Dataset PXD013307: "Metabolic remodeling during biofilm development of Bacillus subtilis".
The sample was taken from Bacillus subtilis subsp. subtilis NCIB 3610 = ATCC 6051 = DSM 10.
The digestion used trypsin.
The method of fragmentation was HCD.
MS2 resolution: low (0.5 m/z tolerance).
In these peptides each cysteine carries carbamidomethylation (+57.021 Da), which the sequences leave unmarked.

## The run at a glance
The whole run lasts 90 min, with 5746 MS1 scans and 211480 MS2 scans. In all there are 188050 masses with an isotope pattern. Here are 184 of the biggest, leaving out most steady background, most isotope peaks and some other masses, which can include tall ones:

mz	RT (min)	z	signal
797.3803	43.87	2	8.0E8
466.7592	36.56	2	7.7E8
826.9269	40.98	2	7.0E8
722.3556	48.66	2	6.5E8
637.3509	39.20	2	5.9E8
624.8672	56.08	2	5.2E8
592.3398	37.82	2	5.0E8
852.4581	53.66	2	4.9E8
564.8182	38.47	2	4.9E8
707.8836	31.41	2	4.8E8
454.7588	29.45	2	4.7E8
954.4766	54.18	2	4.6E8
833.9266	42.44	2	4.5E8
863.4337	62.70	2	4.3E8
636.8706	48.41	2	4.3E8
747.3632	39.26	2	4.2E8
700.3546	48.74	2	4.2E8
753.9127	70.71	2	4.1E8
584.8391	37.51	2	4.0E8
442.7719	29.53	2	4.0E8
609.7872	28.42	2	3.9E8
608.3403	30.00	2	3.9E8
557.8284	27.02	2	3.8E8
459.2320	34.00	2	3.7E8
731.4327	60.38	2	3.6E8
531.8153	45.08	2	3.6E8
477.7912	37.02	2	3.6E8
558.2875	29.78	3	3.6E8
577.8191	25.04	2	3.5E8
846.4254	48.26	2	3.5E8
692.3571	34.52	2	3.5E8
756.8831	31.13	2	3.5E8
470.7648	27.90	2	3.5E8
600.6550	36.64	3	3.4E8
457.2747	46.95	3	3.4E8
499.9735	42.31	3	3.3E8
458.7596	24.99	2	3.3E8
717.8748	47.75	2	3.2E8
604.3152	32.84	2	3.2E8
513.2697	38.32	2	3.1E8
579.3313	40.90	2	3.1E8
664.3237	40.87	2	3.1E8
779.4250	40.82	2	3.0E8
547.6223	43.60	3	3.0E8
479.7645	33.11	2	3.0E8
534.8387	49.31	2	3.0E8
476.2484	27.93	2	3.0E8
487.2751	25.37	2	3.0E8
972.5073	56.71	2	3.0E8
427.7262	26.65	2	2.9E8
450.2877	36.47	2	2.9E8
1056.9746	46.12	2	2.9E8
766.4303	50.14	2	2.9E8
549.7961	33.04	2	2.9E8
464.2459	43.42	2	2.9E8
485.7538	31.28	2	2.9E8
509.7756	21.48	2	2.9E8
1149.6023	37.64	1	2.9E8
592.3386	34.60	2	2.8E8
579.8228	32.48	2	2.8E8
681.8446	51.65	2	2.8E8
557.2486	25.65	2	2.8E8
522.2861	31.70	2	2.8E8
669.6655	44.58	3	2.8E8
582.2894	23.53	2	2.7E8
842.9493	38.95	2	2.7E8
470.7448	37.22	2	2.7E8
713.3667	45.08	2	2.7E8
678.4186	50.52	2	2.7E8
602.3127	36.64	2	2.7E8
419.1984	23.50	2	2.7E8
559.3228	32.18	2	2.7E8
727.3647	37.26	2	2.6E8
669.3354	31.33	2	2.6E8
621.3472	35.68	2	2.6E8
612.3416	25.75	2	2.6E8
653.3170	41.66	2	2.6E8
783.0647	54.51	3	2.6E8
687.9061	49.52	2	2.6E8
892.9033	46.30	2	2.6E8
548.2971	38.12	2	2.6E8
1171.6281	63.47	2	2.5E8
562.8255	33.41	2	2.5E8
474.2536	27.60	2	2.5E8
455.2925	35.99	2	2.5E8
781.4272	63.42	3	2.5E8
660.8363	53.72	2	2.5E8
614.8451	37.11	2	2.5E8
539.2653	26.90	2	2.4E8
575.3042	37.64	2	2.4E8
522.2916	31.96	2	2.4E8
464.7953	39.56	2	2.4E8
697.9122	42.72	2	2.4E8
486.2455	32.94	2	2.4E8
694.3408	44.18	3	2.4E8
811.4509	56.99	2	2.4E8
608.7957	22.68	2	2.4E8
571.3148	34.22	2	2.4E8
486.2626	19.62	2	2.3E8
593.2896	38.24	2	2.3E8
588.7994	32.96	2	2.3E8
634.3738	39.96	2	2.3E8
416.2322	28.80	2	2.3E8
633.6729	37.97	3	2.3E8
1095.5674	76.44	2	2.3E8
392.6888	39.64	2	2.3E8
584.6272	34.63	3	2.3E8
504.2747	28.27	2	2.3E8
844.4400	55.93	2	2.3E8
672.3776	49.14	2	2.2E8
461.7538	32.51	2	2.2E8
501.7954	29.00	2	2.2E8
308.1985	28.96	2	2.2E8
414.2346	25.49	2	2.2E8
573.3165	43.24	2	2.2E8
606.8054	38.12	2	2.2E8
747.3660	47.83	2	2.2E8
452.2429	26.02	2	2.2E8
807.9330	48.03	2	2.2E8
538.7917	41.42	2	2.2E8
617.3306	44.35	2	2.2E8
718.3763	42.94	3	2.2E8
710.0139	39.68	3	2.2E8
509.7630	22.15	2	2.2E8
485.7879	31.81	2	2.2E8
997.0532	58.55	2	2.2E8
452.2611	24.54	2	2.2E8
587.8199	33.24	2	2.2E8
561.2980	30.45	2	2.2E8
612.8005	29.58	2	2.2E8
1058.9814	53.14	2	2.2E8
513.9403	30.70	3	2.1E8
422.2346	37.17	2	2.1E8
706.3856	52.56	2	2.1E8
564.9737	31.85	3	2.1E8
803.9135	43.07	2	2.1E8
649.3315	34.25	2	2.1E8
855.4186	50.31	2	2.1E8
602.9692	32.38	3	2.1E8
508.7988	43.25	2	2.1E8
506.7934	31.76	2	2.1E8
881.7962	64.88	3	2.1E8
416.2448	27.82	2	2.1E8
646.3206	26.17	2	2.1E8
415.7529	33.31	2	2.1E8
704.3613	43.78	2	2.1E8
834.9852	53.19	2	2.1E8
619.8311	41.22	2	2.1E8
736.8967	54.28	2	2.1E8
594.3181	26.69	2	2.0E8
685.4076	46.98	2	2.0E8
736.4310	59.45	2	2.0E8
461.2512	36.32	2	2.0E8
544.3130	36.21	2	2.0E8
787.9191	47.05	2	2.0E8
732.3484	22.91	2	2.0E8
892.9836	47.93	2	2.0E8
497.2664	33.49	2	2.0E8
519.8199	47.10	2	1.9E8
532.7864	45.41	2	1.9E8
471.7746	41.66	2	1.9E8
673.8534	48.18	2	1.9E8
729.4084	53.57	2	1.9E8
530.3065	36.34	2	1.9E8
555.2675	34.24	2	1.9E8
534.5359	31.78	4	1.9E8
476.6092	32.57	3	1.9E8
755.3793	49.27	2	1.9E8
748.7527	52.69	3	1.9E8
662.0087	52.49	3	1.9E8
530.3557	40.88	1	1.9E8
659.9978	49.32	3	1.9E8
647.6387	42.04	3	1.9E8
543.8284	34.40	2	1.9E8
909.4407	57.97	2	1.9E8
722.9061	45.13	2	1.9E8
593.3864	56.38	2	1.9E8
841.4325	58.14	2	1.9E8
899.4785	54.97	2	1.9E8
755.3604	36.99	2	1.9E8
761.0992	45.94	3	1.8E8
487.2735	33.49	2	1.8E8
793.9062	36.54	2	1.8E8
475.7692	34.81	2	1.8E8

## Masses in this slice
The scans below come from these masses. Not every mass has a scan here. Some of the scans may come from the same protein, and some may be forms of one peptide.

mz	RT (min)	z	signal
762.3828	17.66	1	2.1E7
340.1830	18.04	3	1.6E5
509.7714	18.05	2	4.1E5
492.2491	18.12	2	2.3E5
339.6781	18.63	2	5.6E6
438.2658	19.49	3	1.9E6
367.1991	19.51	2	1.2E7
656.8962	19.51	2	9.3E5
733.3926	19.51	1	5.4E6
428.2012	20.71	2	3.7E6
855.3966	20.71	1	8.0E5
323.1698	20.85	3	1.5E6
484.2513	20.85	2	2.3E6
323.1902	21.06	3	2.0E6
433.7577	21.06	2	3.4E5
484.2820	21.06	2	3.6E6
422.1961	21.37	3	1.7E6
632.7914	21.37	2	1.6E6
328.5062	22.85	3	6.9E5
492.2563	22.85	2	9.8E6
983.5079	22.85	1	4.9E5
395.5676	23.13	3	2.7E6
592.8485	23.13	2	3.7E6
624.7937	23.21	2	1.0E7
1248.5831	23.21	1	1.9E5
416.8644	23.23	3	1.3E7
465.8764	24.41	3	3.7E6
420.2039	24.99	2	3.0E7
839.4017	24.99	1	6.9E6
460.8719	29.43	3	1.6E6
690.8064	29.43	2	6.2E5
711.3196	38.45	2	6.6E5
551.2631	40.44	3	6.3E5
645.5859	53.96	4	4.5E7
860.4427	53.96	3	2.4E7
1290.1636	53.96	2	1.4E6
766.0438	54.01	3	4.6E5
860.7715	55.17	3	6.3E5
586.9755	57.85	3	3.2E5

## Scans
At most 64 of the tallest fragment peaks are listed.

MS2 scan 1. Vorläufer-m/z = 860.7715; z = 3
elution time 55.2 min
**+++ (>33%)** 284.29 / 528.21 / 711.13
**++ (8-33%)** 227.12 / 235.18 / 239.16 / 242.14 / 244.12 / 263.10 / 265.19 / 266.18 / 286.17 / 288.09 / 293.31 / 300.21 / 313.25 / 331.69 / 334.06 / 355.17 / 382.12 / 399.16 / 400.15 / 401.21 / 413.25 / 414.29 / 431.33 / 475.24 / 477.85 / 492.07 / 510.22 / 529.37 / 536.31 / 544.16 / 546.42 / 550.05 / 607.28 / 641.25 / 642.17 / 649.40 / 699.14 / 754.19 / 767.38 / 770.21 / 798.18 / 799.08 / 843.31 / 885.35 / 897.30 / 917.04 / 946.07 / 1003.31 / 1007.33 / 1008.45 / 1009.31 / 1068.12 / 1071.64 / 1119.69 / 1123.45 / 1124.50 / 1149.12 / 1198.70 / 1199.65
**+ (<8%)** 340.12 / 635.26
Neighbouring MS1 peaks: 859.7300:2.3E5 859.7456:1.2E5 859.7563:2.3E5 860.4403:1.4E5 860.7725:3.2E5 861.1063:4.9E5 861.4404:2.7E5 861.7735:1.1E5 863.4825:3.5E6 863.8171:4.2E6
Candidate: AIVYEN[+0.9840]GPHVTTPEWMLLPFHK (75%)
Peak assignments: 431.33 y3; 528.21 y4; 641.25 y5; 754.19 y6; 885.35 y7; 1071.64 y8; 536.31 y8++; 649.40 y10++; 917.04 y15++; 1198.70 y20++; 510.22 y4-H2O; 266.18 b3-H2O or y2-H2O; 284.29 y2 or b3; 1149.12 y19++ or b20++; 529.37 y4 iso1

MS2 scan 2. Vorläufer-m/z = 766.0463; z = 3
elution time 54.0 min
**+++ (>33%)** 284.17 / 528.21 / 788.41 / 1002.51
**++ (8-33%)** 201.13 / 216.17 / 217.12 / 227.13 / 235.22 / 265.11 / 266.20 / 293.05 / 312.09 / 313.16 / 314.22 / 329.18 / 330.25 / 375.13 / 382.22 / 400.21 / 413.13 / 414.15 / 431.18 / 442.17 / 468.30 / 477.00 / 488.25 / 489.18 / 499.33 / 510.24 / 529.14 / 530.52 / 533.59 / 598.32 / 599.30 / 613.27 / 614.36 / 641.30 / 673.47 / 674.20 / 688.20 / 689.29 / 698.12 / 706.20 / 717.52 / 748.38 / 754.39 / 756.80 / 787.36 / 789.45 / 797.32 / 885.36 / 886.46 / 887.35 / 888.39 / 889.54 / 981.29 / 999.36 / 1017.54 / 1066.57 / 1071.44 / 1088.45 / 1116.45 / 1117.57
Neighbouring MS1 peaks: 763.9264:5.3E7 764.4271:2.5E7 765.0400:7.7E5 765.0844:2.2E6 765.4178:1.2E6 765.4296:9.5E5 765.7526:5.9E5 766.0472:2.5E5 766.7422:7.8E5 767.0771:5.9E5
Candidate: YENGPHVTTPEWMLLPFHK (99%)
Peak assignments: 284.17 y2; 431.18 y3; 216.17 y3++; 528.21 y4; 641.30 y5; 754.39 y6; 1071.44 y8; 1002.51 y17++; 293.05 b2; 698.12 b6; 797.32 b7; 999.36 b9; 613.27 b11++; 706.20 b12++; 413.13 y3-H2O; 414.15 y3-NH3; 510.24 y4-H2O; 265.11 a2 or y4++; 885.36 y7 or b15++; 529.14 y4 iso1

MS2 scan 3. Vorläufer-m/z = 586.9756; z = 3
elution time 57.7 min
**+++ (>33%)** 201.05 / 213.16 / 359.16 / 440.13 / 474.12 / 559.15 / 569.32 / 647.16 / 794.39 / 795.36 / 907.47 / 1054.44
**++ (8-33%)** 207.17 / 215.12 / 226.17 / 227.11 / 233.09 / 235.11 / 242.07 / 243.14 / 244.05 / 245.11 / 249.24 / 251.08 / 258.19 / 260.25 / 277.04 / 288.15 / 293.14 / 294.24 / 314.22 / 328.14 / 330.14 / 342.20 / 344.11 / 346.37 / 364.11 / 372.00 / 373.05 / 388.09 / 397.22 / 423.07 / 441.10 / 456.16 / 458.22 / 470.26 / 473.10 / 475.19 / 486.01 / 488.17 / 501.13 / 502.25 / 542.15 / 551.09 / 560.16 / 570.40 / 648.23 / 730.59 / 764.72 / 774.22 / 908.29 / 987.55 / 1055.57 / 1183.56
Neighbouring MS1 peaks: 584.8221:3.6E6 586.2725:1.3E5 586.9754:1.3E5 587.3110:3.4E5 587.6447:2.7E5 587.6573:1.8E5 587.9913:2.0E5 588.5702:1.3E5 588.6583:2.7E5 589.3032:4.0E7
Candidate: VLEAYEFLFSYHLK (99%)
Peak assignments: 260.25 y2; 397.22 y3; 647.16 y5; 794.39 y6; 907.47 y7; 1054.44 y8; 1183.56 y9; 213.16 b2; 342.20 b3; 243.14 y2-NH3; 474.12 b8-H2O++; 314.22 a3; 648.23 y5 iso1; 795.36 y6 iso1; 908.29 y7 iso1; 1055.57 y8 iso1

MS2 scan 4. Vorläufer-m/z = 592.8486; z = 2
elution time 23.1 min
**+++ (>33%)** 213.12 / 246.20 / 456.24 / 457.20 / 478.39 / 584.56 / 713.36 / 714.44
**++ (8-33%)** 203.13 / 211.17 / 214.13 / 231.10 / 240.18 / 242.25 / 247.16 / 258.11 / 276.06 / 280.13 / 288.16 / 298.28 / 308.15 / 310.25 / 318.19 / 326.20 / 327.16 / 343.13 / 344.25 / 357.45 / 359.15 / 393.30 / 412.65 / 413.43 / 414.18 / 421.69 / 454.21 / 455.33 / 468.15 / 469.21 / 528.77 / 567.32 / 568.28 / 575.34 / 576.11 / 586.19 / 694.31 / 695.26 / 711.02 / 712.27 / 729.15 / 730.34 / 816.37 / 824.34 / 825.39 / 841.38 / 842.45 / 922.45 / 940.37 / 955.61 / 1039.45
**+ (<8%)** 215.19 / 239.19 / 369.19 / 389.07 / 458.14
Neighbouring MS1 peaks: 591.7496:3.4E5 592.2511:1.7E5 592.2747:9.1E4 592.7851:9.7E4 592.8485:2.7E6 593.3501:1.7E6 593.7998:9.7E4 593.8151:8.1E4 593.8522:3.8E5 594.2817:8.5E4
Candidate: ETLQKEPLVK (99%)
Peak assignments: 246.20 y2; 359.15 y3; 456.24 y4; 713.36 y6; 357.45 y6++; 841.38 y7; 231.10 b2; 729.15 b6; 567.32 y5-H2O; 568.28 y5-NH3; 213.12 b2-H2O; 326.20 b3-H2O; 454.21 b4-H2O; 712.27 b6-NH3; 922.45 b8-NH3; 203.13 a2

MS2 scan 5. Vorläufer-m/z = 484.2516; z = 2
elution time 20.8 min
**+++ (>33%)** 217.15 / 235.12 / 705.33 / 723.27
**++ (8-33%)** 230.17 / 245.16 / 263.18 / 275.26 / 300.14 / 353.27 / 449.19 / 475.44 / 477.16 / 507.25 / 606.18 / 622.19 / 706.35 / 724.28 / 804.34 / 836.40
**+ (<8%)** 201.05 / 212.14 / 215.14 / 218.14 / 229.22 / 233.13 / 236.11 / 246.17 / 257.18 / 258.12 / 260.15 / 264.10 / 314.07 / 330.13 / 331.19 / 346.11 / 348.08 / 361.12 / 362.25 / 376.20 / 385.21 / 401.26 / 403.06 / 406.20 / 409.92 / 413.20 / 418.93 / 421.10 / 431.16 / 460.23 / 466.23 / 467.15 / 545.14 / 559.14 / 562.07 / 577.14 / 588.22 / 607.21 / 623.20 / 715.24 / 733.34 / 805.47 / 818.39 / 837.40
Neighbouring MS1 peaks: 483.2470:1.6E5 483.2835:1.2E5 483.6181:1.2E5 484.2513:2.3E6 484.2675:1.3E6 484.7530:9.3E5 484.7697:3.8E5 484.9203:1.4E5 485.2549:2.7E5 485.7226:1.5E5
Candidate: MLTDMTKK (99%)
Peak assignments: 275.26 y2; 376.20 y3; 507.25 y4; 622.19 y5; 723.27 y6; 836.40 y7; 245.16 b2; 346.11 b3; 257.18 y2-H2O; 353.27 y6-H2O++; 818.39 y7-H2O; 804.34 b7-NH3; 217.15 a2; 475.44 parent-H2O++; 623.20 y5 iso1; 724.28 y6 iso1; 805.47 b7-NH3 iso1; 837.40 y7 iso1

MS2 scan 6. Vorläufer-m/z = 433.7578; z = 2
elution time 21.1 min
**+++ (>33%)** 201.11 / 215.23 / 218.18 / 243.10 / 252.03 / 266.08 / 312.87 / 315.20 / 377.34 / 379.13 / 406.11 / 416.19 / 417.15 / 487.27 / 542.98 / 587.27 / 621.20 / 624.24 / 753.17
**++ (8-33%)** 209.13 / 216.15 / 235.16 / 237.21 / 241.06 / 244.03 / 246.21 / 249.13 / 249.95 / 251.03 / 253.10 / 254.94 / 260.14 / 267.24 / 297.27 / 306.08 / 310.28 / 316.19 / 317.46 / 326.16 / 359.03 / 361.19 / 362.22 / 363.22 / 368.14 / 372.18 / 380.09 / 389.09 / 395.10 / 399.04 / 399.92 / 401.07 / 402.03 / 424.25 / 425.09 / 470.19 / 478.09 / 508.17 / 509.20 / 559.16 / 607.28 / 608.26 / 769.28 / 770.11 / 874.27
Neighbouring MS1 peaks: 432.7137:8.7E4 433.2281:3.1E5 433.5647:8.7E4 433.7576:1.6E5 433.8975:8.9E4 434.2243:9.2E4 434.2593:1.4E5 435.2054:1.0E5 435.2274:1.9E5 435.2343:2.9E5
Candidate: LEHQLVK (99%)
Peak assignments: 246.21 y2; 359.03 y3; 487.27 y4; 624.24 y5; 312.87 y5++; 753.17 y6; 377.34 y6++; 243.10 b2; 508.17 b4; 621.20 b5; 470.19 y4-NH3; 607.28 y5-NH3

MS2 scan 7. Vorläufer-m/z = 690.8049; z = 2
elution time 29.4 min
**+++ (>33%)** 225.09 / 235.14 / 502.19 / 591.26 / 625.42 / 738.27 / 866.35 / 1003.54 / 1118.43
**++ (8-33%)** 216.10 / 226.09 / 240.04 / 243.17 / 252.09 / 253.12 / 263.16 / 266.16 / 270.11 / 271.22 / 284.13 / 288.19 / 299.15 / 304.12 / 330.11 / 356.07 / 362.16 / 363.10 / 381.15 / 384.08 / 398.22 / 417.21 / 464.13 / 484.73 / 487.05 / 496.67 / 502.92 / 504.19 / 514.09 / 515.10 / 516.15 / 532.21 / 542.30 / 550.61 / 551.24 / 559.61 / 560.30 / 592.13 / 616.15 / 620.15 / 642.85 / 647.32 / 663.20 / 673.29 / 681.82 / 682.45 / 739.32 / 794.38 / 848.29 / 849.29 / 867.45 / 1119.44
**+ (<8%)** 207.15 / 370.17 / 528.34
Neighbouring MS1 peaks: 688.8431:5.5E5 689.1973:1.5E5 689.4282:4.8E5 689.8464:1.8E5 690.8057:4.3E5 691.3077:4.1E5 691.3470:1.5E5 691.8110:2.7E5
Candidate: MMN[+0.9840]HQFSSLER (99%)
Peak assignments: 304.12 y2; 417.21 y3; 504.19 y4; 591.26 y5; 738.27 y6; 370.17 y6++; 866.35 y7; 1003.54 y8; 502.19 y8++; 1118.43 y9; 625.42 y10++; 263.16 b2; 515.10 b4; 235.14 a2; 849.29 a7 or y7-NH3; 681.82 parent-H2O++; 592.13 y5 iso1; 739.32 y6 iso1; 867.45 y7 iso1; 1119.44 y9 iso1

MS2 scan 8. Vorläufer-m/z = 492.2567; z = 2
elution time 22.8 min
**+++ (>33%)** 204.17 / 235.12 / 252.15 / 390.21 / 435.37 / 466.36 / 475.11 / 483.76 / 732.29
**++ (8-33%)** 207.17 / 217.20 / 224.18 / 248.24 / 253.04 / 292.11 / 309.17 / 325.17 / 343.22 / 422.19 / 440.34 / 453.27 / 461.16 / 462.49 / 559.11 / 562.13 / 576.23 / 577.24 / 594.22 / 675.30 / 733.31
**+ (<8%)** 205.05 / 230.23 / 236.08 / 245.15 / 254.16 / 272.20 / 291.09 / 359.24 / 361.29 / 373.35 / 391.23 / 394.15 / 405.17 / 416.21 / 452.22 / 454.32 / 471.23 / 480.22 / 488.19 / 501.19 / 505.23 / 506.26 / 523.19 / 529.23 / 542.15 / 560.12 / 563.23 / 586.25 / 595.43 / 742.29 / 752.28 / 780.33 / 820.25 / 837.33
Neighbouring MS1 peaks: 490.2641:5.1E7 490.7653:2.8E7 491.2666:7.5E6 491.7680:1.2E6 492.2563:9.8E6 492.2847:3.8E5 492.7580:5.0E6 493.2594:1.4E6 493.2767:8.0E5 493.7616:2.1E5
Candidate: NHGITAWGK (99%)
Peak assignments: 204.17 y2; 390.21 y3; 461.16 y4; 562.13 y5; 675.30 y6; 732.29 y7; 435.37 y8++; 252.15 b2; 309.17 b3; 422.19 b4; 523.19 b5; 594.22 b6; 780.33 b7; 837.33 b8; 235.12 b2-NH3; 291.09 b3-H2O; 292.11 b3-NH3; 405.17 b4-NH3; 505.23 b5-H2O; 576.23 b6-H2O; 820.25 b8-NH3; 224.18 a2; 391.23 y3 iso1; 563.23 y5 iso1; 733.31 y7 iso1

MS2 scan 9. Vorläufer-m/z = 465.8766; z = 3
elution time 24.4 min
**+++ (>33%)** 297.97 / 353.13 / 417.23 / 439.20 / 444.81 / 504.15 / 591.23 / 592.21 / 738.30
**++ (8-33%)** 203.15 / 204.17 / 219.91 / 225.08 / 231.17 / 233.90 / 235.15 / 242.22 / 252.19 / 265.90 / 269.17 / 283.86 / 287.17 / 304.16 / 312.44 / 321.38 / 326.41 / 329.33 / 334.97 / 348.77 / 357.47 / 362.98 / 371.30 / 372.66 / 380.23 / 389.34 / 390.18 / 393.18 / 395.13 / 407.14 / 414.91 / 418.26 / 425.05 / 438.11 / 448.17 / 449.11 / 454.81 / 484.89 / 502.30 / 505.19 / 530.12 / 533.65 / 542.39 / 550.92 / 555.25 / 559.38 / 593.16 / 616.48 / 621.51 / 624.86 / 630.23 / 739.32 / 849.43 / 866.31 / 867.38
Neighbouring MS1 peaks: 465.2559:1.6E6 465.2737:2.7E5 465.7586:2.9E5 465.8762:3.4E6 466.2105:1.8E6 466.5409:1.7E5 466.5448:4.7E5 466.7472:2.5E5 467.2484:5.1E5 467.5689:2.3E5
Against scan 7, the neutral mass is about 15.01 Da heavier. Shared peaks include scan 7's y2, y3, y4, y5, y6, y7 and y8++. Shifted by that mass: that scan's b4 to 530.12.
Candidate: M[+15.9949]MNHQFSSLER (90%); else MM[+15.9949]NHQFSSLER (5%)
The fragments leave the site open.
Peak assignments (best match): 304.16 y2; 417.23 y3; 504.15 y4; 591.23 y5; 738.30 y6; 866.31 y7; 502.30 y8++; 559.38 y9++; 624.86 y10++; 393.18 b3; 530.12 b4; 418.26 y3 iso1; 505.19 y4 iso1; 592.21 y5 iso1; 739.32 y6 iso1; 867.38 y7 iso1

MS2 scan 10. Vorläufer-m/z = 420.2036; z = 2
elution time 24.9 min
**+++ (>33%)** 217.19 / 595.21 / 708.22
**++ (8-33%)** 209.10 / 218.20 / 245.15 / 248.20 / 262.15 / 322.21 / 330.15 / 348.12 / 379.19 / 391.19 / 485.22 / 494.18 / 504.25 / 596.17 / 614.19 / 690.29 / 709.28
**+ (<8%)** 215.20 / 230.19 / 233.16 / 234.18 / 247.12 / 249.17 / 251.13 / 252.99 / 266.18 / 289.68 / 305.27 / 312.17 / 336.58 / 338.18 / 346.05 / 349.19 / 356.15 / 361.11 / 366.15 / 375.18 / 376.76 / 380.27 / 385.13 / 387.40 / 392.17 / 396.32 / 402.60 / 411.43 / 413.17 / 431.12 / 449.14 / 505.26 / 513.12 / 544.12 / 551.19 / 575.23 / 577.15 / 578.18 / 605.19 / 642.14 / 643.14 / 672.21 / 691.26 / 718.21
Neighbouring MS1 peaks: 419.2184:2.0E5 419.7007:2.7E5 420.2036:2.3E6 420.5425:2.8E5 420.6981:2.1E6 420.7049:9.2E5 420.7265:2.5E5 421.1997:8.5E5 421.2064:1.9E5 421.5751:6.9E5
Against scan 5, the neutral mass is about 128.10 Da lighter. Shared peaks include that scan's b2. Moved by the same mass: that scan's y3 to 248.20 (y2 here), y4 to 379.19 (y3 here), y5 to 494.18 (y4 here), y6 to 595.21 (y5 here), y7 to 708.22 (y6 here).
Candidate: MLTDMTK (99%)
Peak assignments: 248.20 y2; 379.19 y3; 494.18 y4; 595.21 y5; 708.22 y6; 245.15 b2; 690.29 y6-H2O; 217.19 a2; 380.27 y3 iso1; 596.17 y5 iso1; 709.28 y6 iso1

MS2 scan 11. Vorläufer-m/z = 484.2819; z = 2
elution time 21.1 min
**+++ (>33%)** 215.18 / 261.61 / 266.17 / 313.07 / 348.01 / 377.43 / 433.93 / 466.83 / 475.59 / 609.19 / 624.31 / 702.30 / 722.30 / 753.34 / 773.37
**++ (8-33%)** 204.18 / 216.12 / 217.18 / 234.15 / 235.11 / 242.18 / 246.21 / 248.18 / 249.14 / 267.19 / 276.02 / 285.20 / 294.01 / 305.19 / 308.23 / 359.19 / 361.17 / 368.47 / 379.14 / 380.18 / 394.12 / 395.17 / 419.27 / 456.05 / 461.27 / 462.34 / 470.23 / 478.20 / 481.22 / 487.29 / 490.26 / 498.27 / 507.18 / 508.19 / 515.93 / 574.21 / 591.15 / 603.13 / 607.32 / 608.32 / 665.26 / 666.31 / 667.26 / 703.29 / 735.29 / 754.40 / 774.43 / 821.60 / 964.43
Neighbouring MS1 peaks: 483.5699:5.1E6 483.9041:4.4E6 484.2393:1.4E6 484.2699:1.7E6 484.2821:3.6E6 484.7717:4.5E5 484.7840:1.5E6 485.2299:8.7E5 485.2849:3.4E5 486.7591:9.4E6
Relative to scan 6, the neutral mass is about 101.05 Da heavier. The two peak together, so the shorter may have broken off the longer in the ion source. The peaks in common include that scan's y2, y3, y4, y5, y6 and y6++. Shifted by that mass: that scan's b4 to 609.19 (b5 here), b5 to 722.30 (b6 here).
Candidate: TLEHQLVK (99%)
Peak assignments: 246.21 y2; 359.19 y3; 487.29 y4; 624.31 y5; 753.34 y6; 377.43 y6++; 433.93 y7++; 215.18 b2; 481.22 b4; 609.19 b5; 722.30 b6; 470.23 y4-NH3; 607.32 y5-NH3; 591.15 b5-H2O; 475.59 parent-H2O++; 754.40 y6 iso1

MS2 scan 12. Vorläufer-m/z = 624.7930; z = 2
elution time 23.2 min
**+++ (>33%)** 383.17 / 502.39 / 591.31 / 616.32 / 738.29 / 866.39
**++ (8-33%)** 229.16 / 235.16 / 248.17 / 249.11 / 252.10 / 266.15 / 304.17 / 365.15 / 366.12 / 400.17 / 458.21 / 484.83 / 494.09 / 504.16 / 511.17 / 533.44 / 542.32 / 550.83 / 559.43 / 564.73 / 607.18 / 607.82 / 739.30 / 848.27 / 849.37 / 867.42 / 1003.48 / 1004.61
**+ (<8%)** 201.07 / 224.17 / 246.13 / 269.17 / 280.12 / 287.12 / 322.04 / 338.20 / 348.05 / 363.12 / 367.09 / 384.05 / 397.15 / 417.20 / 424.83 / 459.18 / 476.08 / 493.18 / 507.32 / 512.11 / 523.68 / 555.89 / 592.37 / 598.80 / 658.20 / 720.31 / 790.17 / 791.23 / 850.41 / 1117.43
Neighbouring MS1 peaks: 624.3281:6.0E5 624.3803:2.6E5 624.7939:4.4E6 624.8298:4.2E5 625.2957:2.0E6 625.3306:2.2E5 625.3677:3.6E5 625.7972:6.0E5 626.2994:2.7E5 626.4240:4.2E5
Relative to scan 7, this peptide measures about 132.02 Da lighter. Recurring here: that scan's y2, y3, y4, y5, y6, y7, y8 and y8++. Moved by the same mass, divided by the ion's charge: that scan's b4 to 383.17 (b3 here), y10++ to 559.43 (y9++ here).
Candidate: MNHQFSSLER (99%)
Peak assignments: 304.17 y2; 417.20 y3; 504.16 y4; 591.31 y5; 738.29 y6; 866.39 y7; 1003.48 y8; 502.39 y8++; 1117.43 y9; 559.43 y9++; 246.13 b2; 383.17 b3; 511.17 b4; 658.20 b5; 400.17 y3-NH3; 720.31 y6-H2O; 849.37 y7-NH3; 229.16 b2-NH3; 365.15 b3-H2O; 366.12 b3-NH3; 493.18 b4-H2O; 494.09 b4-NH3; 367.09 b3-NH3 iso1; 384.05 b3 iso1; 512.11 b4 iso1; 592.37 y5 iso1; 739.30 y6 iso1; 850.41 y7-NH3 iso1; 867.42 y7 iso1; 1004.61 y8 iso1

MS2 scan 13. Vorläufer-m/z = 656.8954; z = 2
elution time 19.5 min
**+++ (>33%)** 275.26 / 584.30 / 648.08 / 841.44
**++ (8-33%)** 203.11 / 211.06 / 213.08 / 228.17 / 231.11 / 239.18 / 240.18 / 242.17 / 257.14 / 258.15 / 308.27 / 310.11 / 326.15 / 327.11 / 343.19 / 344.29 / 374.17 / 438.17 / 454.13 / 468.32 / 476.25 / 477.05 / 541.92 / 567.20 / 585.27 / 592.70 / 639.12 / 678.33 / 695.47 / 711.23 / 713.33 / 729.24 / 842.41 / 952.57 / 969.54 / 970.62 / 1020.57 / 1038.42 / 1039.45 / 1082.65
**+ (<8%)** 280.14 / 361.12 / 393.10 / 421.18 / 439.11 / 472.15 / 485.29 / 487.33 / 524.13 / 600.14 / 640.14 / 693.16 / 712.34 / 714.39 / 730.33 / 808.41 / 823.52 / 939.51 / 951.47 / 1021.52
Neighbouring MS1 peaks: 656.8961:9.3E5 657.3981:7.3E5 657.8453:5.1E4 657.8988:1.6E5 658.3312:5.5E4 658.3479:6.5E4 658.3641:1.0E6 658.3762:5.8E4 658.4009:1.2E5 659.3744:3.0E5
Relative to scan 4, this peptide measures about 128.09 Da heavier. Shared peaks include scan 4's b2 and b6. Shifted by that mass, divided by the ion's charge: that scan's y2 to 374.17 (y3 here), y3 to 487.33 (y4 here), y4 to 584.30 (y5 here), y6 to 841.44 (y7 here), y6++ to 421.18 (y7++ here).
Candidate: ETLQKEPLVKK (99%)
Peak assignments: 275.26 y2; 374.17 y3; 487.33 y4; 584.30 y5; 713.33 y6; 841.44 y7; 421.18 y7++; 969.54 y8; 485.29 y8++; 1082.65 y9; 541.92 y9++; 231.11 b2; 472.15 b4; 600.14 b5; 729.24 b6; 939.51 b8; 1038.42 b9; 257.14 y2-H2O; 823.52 y7-H2O; 951.47 y8-H2O; 213.08 b2-H2O; 326.15 b3-H2O; 454.13 b4-H2O; 711.23 b6-H2O; 808.41 b7-H2O; 1020.57 b9-H2O; 203.11 a2; 648.08 parent-H2O++; 585.27 y5 iso1; 714.39 y6 iso1; 730.33 b6 iso1; 842.41 y7 iso1; 970.62 y8 iso1; 1039.45 b9 iso1

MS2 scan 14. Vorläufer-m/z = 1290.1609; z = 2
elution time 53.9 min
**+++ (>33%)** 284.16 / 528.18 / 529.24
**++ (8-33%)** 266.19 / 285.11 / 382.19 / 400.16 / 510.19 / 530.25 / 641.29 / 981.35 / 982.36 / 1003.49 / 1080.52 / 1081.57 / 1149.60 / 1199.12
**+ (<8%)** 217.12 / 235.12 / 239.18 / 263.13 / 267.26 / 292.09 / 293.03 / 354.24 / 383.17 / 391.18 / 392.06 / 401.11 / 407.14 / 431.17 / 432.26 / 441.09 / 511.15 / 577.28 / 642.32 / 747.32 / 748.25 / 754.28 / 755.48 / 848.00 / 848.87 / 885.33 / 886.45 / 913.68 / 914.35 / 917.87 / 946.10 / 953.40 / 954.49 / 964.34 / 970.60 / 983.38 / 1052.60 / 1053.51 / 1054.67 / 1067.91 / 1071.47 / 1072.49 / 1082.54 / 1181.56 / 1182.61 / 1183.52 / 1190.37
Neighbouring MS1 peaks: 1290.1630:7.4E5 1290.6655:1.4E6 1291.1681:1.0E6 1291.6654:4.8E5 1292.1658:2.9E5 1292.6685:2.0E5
Compared with scan 2, this peptide measures about 283.19 Da heavier. The peaks in common include that scan's y3, y4, y5 and y8. Shifted by that mass: scan 2's b6 to 981.35 (b9 here), b7 to 1080.52 (b10 here).
Candidate: AIVYENGPHVTTPEWMLLPFHK (98%)
Peak assignments: 431.17 y3; 528.18 y4; 641.29 y5; 885.33 y7; 1071.47 y8; 747.32 b7; 981.35 b9; 1080.52 b10; 1181.56 b11; 510.19 y4-H2O; 1053.51 y8-H2O; 1183.52 y9-NH3; 964.34 b9-NH3; 953.40 a9; 266.19 b3-H2O or y2-H2O; 284.16 y2 or b3; 1054.67 y8-H2O iso1

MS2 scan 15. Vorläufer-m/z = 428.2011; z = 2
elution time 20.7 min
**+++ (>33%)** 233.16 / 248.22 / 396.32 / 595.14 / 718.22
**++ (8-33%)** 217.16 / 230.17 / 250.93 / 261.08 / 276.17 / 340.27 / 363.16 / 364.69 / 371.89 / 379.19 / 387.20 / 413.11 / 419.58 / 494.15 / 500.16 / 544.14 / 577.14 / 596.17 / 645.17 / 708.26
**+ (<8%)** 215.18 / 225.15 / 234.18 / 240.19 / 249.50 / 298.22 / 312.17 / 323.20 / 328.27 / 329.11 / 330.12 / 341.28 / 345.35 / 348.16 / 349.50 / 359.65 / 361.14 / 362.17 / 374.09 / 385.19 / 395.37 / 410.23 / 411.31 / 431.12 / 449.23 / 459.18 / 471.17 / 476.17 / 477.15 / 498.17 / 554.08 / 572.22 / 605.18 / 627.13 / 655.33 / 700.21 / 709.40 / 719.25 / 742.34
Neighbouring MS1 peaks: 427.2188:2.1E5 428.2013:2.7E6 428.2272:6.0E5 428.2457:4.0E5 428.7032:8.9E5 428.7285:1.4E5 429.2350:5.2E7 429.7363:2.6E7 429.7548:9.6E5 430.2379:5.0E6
Compared with scan 10, this peptide measures about 16.00 Da heavier. The peaks in common include scan 10's y2, y3, y4, y5 and y6. Shifted by that mass: that scan's b2 to 261.08.
Candidate: M[+15.9949]LTDMTK (99%)
Peak assignments: 248.22 y2; 379.19 y3; 494.15 y4; 595.14 y5; 708.26 y6; 261.08 b2; 230.17 y2-H2O; 361.14 y3-H2O; 476.17 y4-H2O; 459.18 b4-H2O; 233.16 a2; 596.17 y5 iso1; 709.40 y6 iso1

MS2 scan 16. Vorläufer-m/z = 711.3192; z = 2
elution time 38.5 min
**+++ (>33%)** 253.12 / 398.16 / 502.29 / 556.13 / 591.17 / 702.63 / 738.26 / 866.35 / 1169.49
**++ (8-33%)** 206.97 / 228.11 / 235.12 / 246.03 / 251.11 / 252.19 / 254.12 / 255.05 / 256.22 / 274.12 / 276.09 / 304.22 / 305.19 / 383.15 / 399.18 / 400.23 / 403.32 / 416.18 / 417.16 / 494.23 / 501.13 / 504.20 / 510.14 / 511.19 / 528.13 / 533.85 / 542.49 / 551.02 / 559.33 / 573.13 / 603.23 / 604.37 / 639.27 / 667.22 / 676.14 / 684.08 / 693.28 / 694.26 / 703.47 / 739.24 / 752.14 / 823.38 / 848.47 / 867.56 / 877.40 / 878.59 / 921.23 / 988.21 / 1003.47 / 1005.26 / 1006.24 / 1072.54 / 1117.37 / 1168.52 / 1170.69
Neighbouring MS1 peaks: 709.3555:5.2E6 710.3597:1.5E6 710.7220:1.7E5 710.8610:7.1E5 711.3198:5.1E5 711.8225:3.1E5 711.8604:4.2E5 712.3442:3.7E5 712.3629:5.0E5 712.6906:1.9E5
Against scan 9, the neutral mass is about 26.02 Da heavier. Shared peaks include that scan's y3, y4, y5, y6, y7, y8++ and y9++. Shifted by that mass: scan 9's b4 to 556.13.
Candidate: [+42.0106]-MMNHQFSSLER (99%)
Peak assignments: 417.16 y3; 504.20 y4; 591.17 y5; 738.26 y6; 866.35 y7; 1003.47 y8; 502.29 y8++; 1117.37 y9; 559.33 y9++; 556.13 b4; 684.08 b5; 1005.26 b8; 667.22 b5-NH3; 988.21 b8-NH3; 528.13 a4; 702.63 parent-H2O++; 739.24 y6 iso1

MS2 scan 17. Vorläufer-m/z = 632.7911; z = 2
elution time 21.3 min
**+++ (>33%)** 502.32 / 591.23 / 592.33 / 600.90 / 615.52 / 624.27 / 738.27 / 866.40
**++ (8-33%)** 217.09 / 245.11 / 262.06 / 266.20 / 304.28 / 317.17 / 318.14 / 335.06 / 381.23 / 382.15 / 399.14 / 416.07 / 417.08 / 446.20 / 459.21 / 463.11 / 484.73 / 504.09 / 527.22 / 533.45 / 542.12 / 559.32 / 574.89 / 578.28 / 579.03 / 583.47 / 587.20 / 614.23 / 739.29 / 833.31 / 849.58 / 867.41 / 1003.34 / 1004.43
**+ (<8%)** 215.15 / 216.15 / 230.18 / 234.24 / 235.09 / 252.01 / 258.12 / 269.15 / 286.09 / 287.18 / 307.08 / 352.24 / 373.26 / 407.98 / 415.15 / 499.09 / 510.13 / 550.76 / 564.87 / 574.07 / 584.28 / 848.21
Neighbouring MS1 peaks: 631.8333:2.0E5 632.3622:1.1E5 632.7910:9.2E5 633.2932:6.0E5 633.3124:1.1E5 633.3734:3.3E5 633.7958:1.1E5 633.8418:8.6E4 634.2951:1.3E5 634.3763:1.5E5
Compared with scan 12, this peptide measures about 16.00 Da heavier. The peaks in common include scan 12's y2, y4, y5, y6, y7, y8, y8++ and y9++. Moved by the same mass: scan 12's b2 to 262.06, b3 to 399.14, b4 to 527.22.
Candidate: M[+15.9949]NHQFSSLER (99%)
Peak assignments: 304.28 y2; 504.09 y4; 591.23 y5; 738.27 y6; 866.40 y7; 1003.34 y8; 502.32 y8++; 559.32 y9++; 262.06 b2; 399.14 b3; 527.22 b4; 848.21 b7; 286.09 y2-H2O; 245.11 b2-NH3; 382.15 b3-NH3; 510.13 b4-NH3; 234.24 a2; 499.09 a4; 381.23 b3-H2O or b6++; 739.29 y6 iso1; 867.41 y7 iso1; 1004.43 y8 iso1

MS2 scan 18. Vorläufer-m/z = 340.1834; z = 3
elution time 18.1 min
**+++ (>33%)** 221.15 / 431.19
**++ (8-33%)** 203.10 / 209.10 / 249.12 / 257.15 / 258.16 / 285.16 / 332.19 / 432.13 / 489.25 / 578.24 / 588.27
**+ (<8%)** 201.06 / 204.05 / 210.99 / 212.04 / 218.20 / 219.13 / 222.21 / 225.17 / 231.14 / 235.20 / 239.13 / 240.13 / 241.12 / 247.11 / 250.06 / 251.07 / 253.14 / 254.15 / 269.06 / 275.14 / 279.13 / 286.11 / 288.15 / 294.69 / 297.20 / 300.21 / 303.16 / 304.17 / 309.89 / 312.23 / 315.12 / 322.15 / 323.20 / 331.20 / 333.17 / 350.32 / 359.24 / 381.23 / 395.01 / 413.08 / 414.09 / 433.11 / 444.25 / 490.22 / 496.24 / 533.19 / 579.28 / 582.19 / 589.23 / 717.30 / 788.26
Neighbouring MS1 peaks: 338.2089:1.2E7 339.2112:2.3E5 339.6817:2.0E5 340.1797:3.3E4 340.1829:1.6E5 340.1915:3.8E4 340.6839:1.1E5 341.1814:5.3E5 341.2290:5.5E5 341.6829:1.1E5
Candidate: MVAEVGKER (99%)
Peak assignments: 304.17 y2; 489.25 y4; 588.27 y5; 717.30 y6; 444.25 y8++; 431.19 b4; 285.16 b6-H2O++; 203.10 a2; 490.22 y4 iso1; 589.23 y5 iso1

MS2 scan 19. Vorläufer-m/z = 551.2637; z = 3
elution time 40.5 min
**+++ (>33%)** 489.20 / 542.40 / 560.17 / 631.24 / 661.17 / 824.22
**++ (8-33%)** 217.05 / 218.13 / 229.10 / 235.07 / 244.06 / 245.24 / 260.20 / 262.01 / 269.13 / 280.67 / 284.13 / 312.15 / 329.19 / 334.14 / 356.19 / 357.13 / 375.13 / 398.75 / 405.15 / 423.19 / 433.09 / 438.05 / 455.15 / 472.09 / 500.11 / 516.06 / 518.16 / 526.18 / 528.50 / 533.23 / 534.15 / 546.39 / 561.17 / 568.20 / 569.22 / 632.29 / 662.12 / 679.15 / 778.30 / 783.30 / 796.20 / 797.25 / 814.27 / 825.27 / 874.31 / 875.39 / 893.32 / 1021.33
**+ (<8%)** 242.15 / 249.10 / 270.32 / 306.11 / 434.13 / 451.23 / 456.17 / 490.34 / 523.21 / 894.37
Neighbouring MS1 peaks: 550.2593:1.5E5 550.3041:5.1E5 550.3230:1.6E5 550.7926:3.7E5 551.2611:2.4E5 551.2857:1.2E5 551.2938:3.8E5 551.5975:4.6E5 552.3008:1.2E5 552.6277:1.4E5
Candidate: no peptide assigned

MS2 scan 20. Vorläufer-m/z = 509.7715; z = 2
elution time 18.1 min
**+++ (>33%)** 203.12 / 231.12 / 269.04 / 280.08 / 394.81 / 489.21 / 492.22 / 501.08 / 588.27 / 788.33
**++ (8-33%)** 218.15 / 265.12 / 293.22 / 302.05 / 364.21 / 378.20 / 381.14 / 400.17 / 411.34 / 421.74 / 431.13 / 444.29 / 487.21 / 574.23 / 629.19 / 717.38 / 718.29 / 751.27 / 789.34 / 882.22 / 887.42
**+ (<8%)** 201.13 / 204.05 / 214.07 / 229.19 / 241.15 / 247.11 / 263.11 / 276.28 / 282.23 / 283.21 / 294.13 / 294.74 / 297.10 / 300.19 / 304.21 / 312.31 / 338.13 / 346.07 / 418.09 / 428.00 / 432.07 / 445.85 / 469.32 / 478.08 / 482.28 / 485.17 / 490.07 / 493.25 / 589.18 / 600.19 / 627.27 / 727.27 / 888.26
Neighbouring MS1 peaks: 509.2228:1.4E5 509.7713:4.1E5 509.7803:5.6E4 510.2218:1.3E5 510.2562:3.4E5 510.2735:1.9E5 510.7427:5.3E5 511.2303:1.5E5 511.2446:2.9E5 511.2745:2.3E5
Same neutral mass as scan 18, in a different charge state and at about the same time. Shared peaks include scan 18's b4, y2, y4, y5, y6 and y8++.
Candidate: MVAEVGKER (99%)
Peak assignments: 304.21 y2; 489.21 y4; 588.27 y5; 294.74 y5++; 717.38 y6; 788.33 y7; 394.81 y7++; 887.42 y8; 444.29 y8++; 231.12 b2; 302.05 b3; 431.13 b4; 203.12 a2; 501.08 parent-H2O++; 490.07 y4 iso1; 589.18 y5 iso1; 718.29 y6 iso1; 789.34 y7 iso1; 888.26 y8 iso1

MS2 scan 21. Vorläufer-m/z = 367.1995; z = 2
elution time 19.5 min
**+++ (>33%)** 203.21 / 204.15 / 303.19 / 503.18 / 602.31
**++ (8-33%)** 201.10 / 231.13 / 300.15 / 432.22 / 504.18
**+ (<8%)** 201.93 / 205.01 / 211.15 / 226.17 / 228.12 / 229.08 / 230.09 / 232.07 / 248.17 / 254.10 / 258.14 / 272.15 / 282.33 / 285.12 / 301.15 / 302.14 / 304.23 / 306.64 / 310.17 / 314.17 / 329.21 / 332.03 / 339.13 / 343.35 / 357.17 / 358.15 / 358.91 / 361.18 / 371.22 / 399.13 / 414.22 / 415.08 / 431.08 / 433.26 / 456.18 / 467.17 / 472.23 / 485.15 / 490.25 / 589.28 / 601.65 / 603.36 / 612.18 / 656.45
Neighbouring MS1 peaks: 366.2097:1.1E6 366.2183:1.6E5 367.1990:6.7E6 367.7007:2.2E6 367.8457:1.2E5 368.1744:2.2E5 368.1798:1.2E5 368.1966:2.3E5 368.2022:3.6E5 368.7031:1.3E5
Against scan 18, the neutral mass is about 285.14 Da lighter. Moved by the same mass: scan 18's y4 to 204.15 (y2 here), y5 to 303.19 (y3 here), y6 to 432.22 (y4 here).
Candidate: MVAEVGK (99%)
Peak assignments: 204.15 y2; 303.19 y3; 432.22 y4; 503.18 y5; 602.31 y6; 231.13 b2; 302.14 b3; 414.22 y4-H2O; 203.21 a2; 415.08 y4-H2O iso1; 433.26 y4 iso1; 504.18 y5 iso1; 603.36 y6 iso1

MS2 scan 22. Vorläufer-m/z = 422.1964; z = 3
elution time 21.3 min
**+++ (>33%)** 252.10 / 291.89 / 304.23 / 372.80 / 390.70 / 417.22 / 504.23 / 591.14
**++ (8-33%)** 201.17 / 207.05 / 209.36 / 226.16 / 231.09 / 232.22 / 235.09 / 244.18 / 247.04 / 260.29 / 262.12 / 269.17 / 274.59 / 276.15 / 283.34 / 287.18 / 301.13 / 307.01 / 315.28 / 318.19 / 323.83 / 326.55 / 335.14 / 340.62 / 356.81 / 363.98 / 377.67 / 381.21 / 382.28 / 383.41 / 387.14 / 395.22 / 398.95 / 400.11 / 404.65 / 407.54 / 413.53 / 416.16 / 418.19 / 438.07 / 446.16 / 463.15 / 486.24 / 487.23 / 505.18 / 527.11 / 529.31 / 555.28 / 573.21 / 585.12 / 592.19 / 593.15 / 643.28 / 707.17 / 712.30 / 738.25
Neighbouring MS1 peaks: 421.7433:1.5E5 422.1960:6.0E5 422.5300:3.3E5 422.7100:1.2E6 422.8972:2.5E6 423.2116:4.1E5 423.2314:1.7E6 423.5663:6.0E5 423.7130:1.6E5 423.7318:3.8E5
Same neutral mass as scan 17, in a different charge state and at about the same time. Shared peaks include that scan's b2, b3, b4, y2, y4, y5 and y6.
Candidate: M[+15.9949]NHQFSSLER (99%)
Peak assignments: 304.23 y2; 417.22 y3; 504.23 y4; 591.14 y5; 738.25 y6; 262.12 b2; 398.95 b3; 527.11 b4; 381.21 b6++ or b3-H2O; 418.19 y3 iso1; 505.18 y4 iso1; 592.19 y5 iso1

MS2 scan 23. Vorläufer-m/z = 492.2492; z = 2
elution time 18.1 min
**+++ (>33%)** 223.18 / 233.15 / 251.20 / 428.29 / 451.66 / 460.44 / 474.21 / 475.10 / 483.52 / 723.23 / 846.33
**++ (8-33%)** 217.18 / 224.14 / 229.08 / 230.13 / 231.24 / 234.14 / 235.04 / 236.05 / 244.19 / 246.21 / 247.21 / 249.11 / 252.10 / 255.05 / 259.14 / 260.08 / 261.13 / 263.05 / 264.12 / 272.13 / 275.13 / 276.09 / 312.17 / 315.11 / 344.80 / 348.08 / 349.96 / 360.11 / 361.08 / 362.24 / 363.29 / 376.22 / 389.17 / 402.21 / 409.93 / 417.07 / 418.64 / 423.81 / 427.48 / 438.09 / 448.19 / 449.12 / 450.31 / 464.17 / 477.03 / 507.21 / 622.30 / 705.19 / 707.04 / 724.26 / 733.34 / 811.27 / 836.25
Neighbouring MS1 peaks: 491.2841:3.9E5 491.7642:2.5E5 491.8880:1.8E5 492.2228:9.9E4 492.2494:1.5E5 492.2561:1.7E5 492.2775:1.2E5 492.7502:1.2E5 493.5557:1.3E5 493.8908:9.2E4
Against scan 5, this peptide measures about 16.00 Da heavier. The peaks in common include scan 5's y2, y3, y4, y5, y6 and y7. Moved by the same mass: scan 5's b2 to 261.13.
Candidate: M[+15.9949]LTDMTKK (99%)
Peak assignments: 275.13 y2; 376.22 y3; 507.21 y4; 622.30 y5; 723.23 y6; 836.25 y7; 261.13 b2; 477.03 b4; 233.15 a2; 362.24 b3 or y6++; 483.52 parent-H2O++; 724.26 y6 iso1

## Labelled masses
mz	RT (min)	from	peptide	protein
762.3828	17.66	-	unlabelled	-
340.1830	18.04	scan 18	MVAEVGKER	glpD
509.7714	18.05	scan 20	MVAEVGKER	glpD
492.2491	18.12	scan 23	M[+15.9949]LTDMTKK	glpD
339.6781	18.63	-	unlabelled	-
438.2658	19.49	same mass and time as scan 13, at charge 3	ETLQKEPLVKK	glpD
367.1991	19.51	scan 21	MVAEVGK	glpD
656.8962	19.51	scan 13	ETLQKEPLVKK	glpD
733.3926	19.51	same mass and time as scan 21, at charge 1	MVAEVGK	glpD
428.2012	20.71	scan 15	M[+15.9949]LTDMTK	glpD
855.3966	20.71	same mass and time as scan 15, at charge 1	M[+15.9949]LTDMTK	glpD
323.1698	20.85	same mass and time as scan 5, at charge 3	MLTDMTKK	glpD
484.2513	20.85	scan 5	MLTDMTKK	glpD
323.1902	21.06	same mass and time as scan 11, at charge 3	TLEHQLVK	mtnB
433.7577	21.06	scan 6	LEHQLVK	mtnB
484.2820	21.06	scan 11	TLEHQLVK	mtnB
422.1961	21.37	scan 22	M[+15.9949]NHQFSSLER	glpD
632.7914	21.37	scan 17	M[+15.9949]NHQFSSLER	glpD
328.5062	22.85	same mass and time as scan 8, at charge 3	NHGITAWGK	mtnB
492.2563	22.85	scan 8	NHGITAWGK	mtnB
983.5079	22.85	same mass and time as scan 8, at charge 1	NHGITAWGK	mtnB
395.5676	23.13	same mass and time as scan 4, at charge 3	ETLQKEPLVK	glpD
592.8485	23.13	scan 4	ETLQKEPLVK	glpD
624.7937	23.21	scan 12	MNHQFSSLER	glpD
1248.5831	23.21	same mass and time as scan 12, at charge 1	MNHQFSSLER	glpD
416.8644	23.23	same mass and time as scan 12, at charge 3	MNHQFSSLER	glpD
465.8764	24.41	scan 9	M[+15.9949]MNHQFSSLER (site uncertain)	glpD
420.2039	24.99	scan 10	MLTDMTK	glpD
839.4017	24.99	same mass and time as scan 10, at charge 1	MLTDMTK	glpD
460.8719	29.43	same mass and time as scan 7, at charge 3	MMN[+0.9840]HQFSSLER	glpD
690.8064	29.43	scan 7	MMN[+0.9840]HQFSSLER	glpD
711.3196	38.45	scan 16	[+42.0106]-MMNHQFSSLER	glpD
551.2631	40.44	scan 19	unlabelled	-
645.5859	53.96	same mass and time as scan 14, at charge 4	AIVYENGPHVTTPEWMLLPFHK	glpD
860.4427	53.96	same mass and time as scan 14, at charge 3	AIVYENGPHVTTPEWMLLPFHK	glpD
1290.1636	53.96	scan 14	AIVYENGPHVTTPEWMLLPFHK	glpD
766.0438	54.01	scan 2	YENGPHVTTPEWMLLPFHK	glpD
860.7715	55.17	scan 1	AIVYEN[+0.9840]GPHVTTPEWMLLPFHK (uncertain)	glpD, if the peptide is right
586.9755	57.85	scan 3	VLEAYEFLFSYHLK	mtnB

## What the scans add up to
- Scans 2, 4, 5, 7, 9, 10, 12, 13, 14, 15, 16, 17, 18, 20, 21, 22 and 23: 10 peptides of Aerobic glycerol-3-phosphate dehydrogenase (glpD, P18158). These scans cover residues 1-11, 14-21, 82-112 and 147-157 of its 555 residues. Scan 1 may belong here too.
- Scans 3, 6, 8 and 11: 4 peptides of Methylthioribulose-1-phosphate dehydratase (mtnB, O31668). These scans cover residues 170-178, 186-199 and 202-209 of its 209 residues.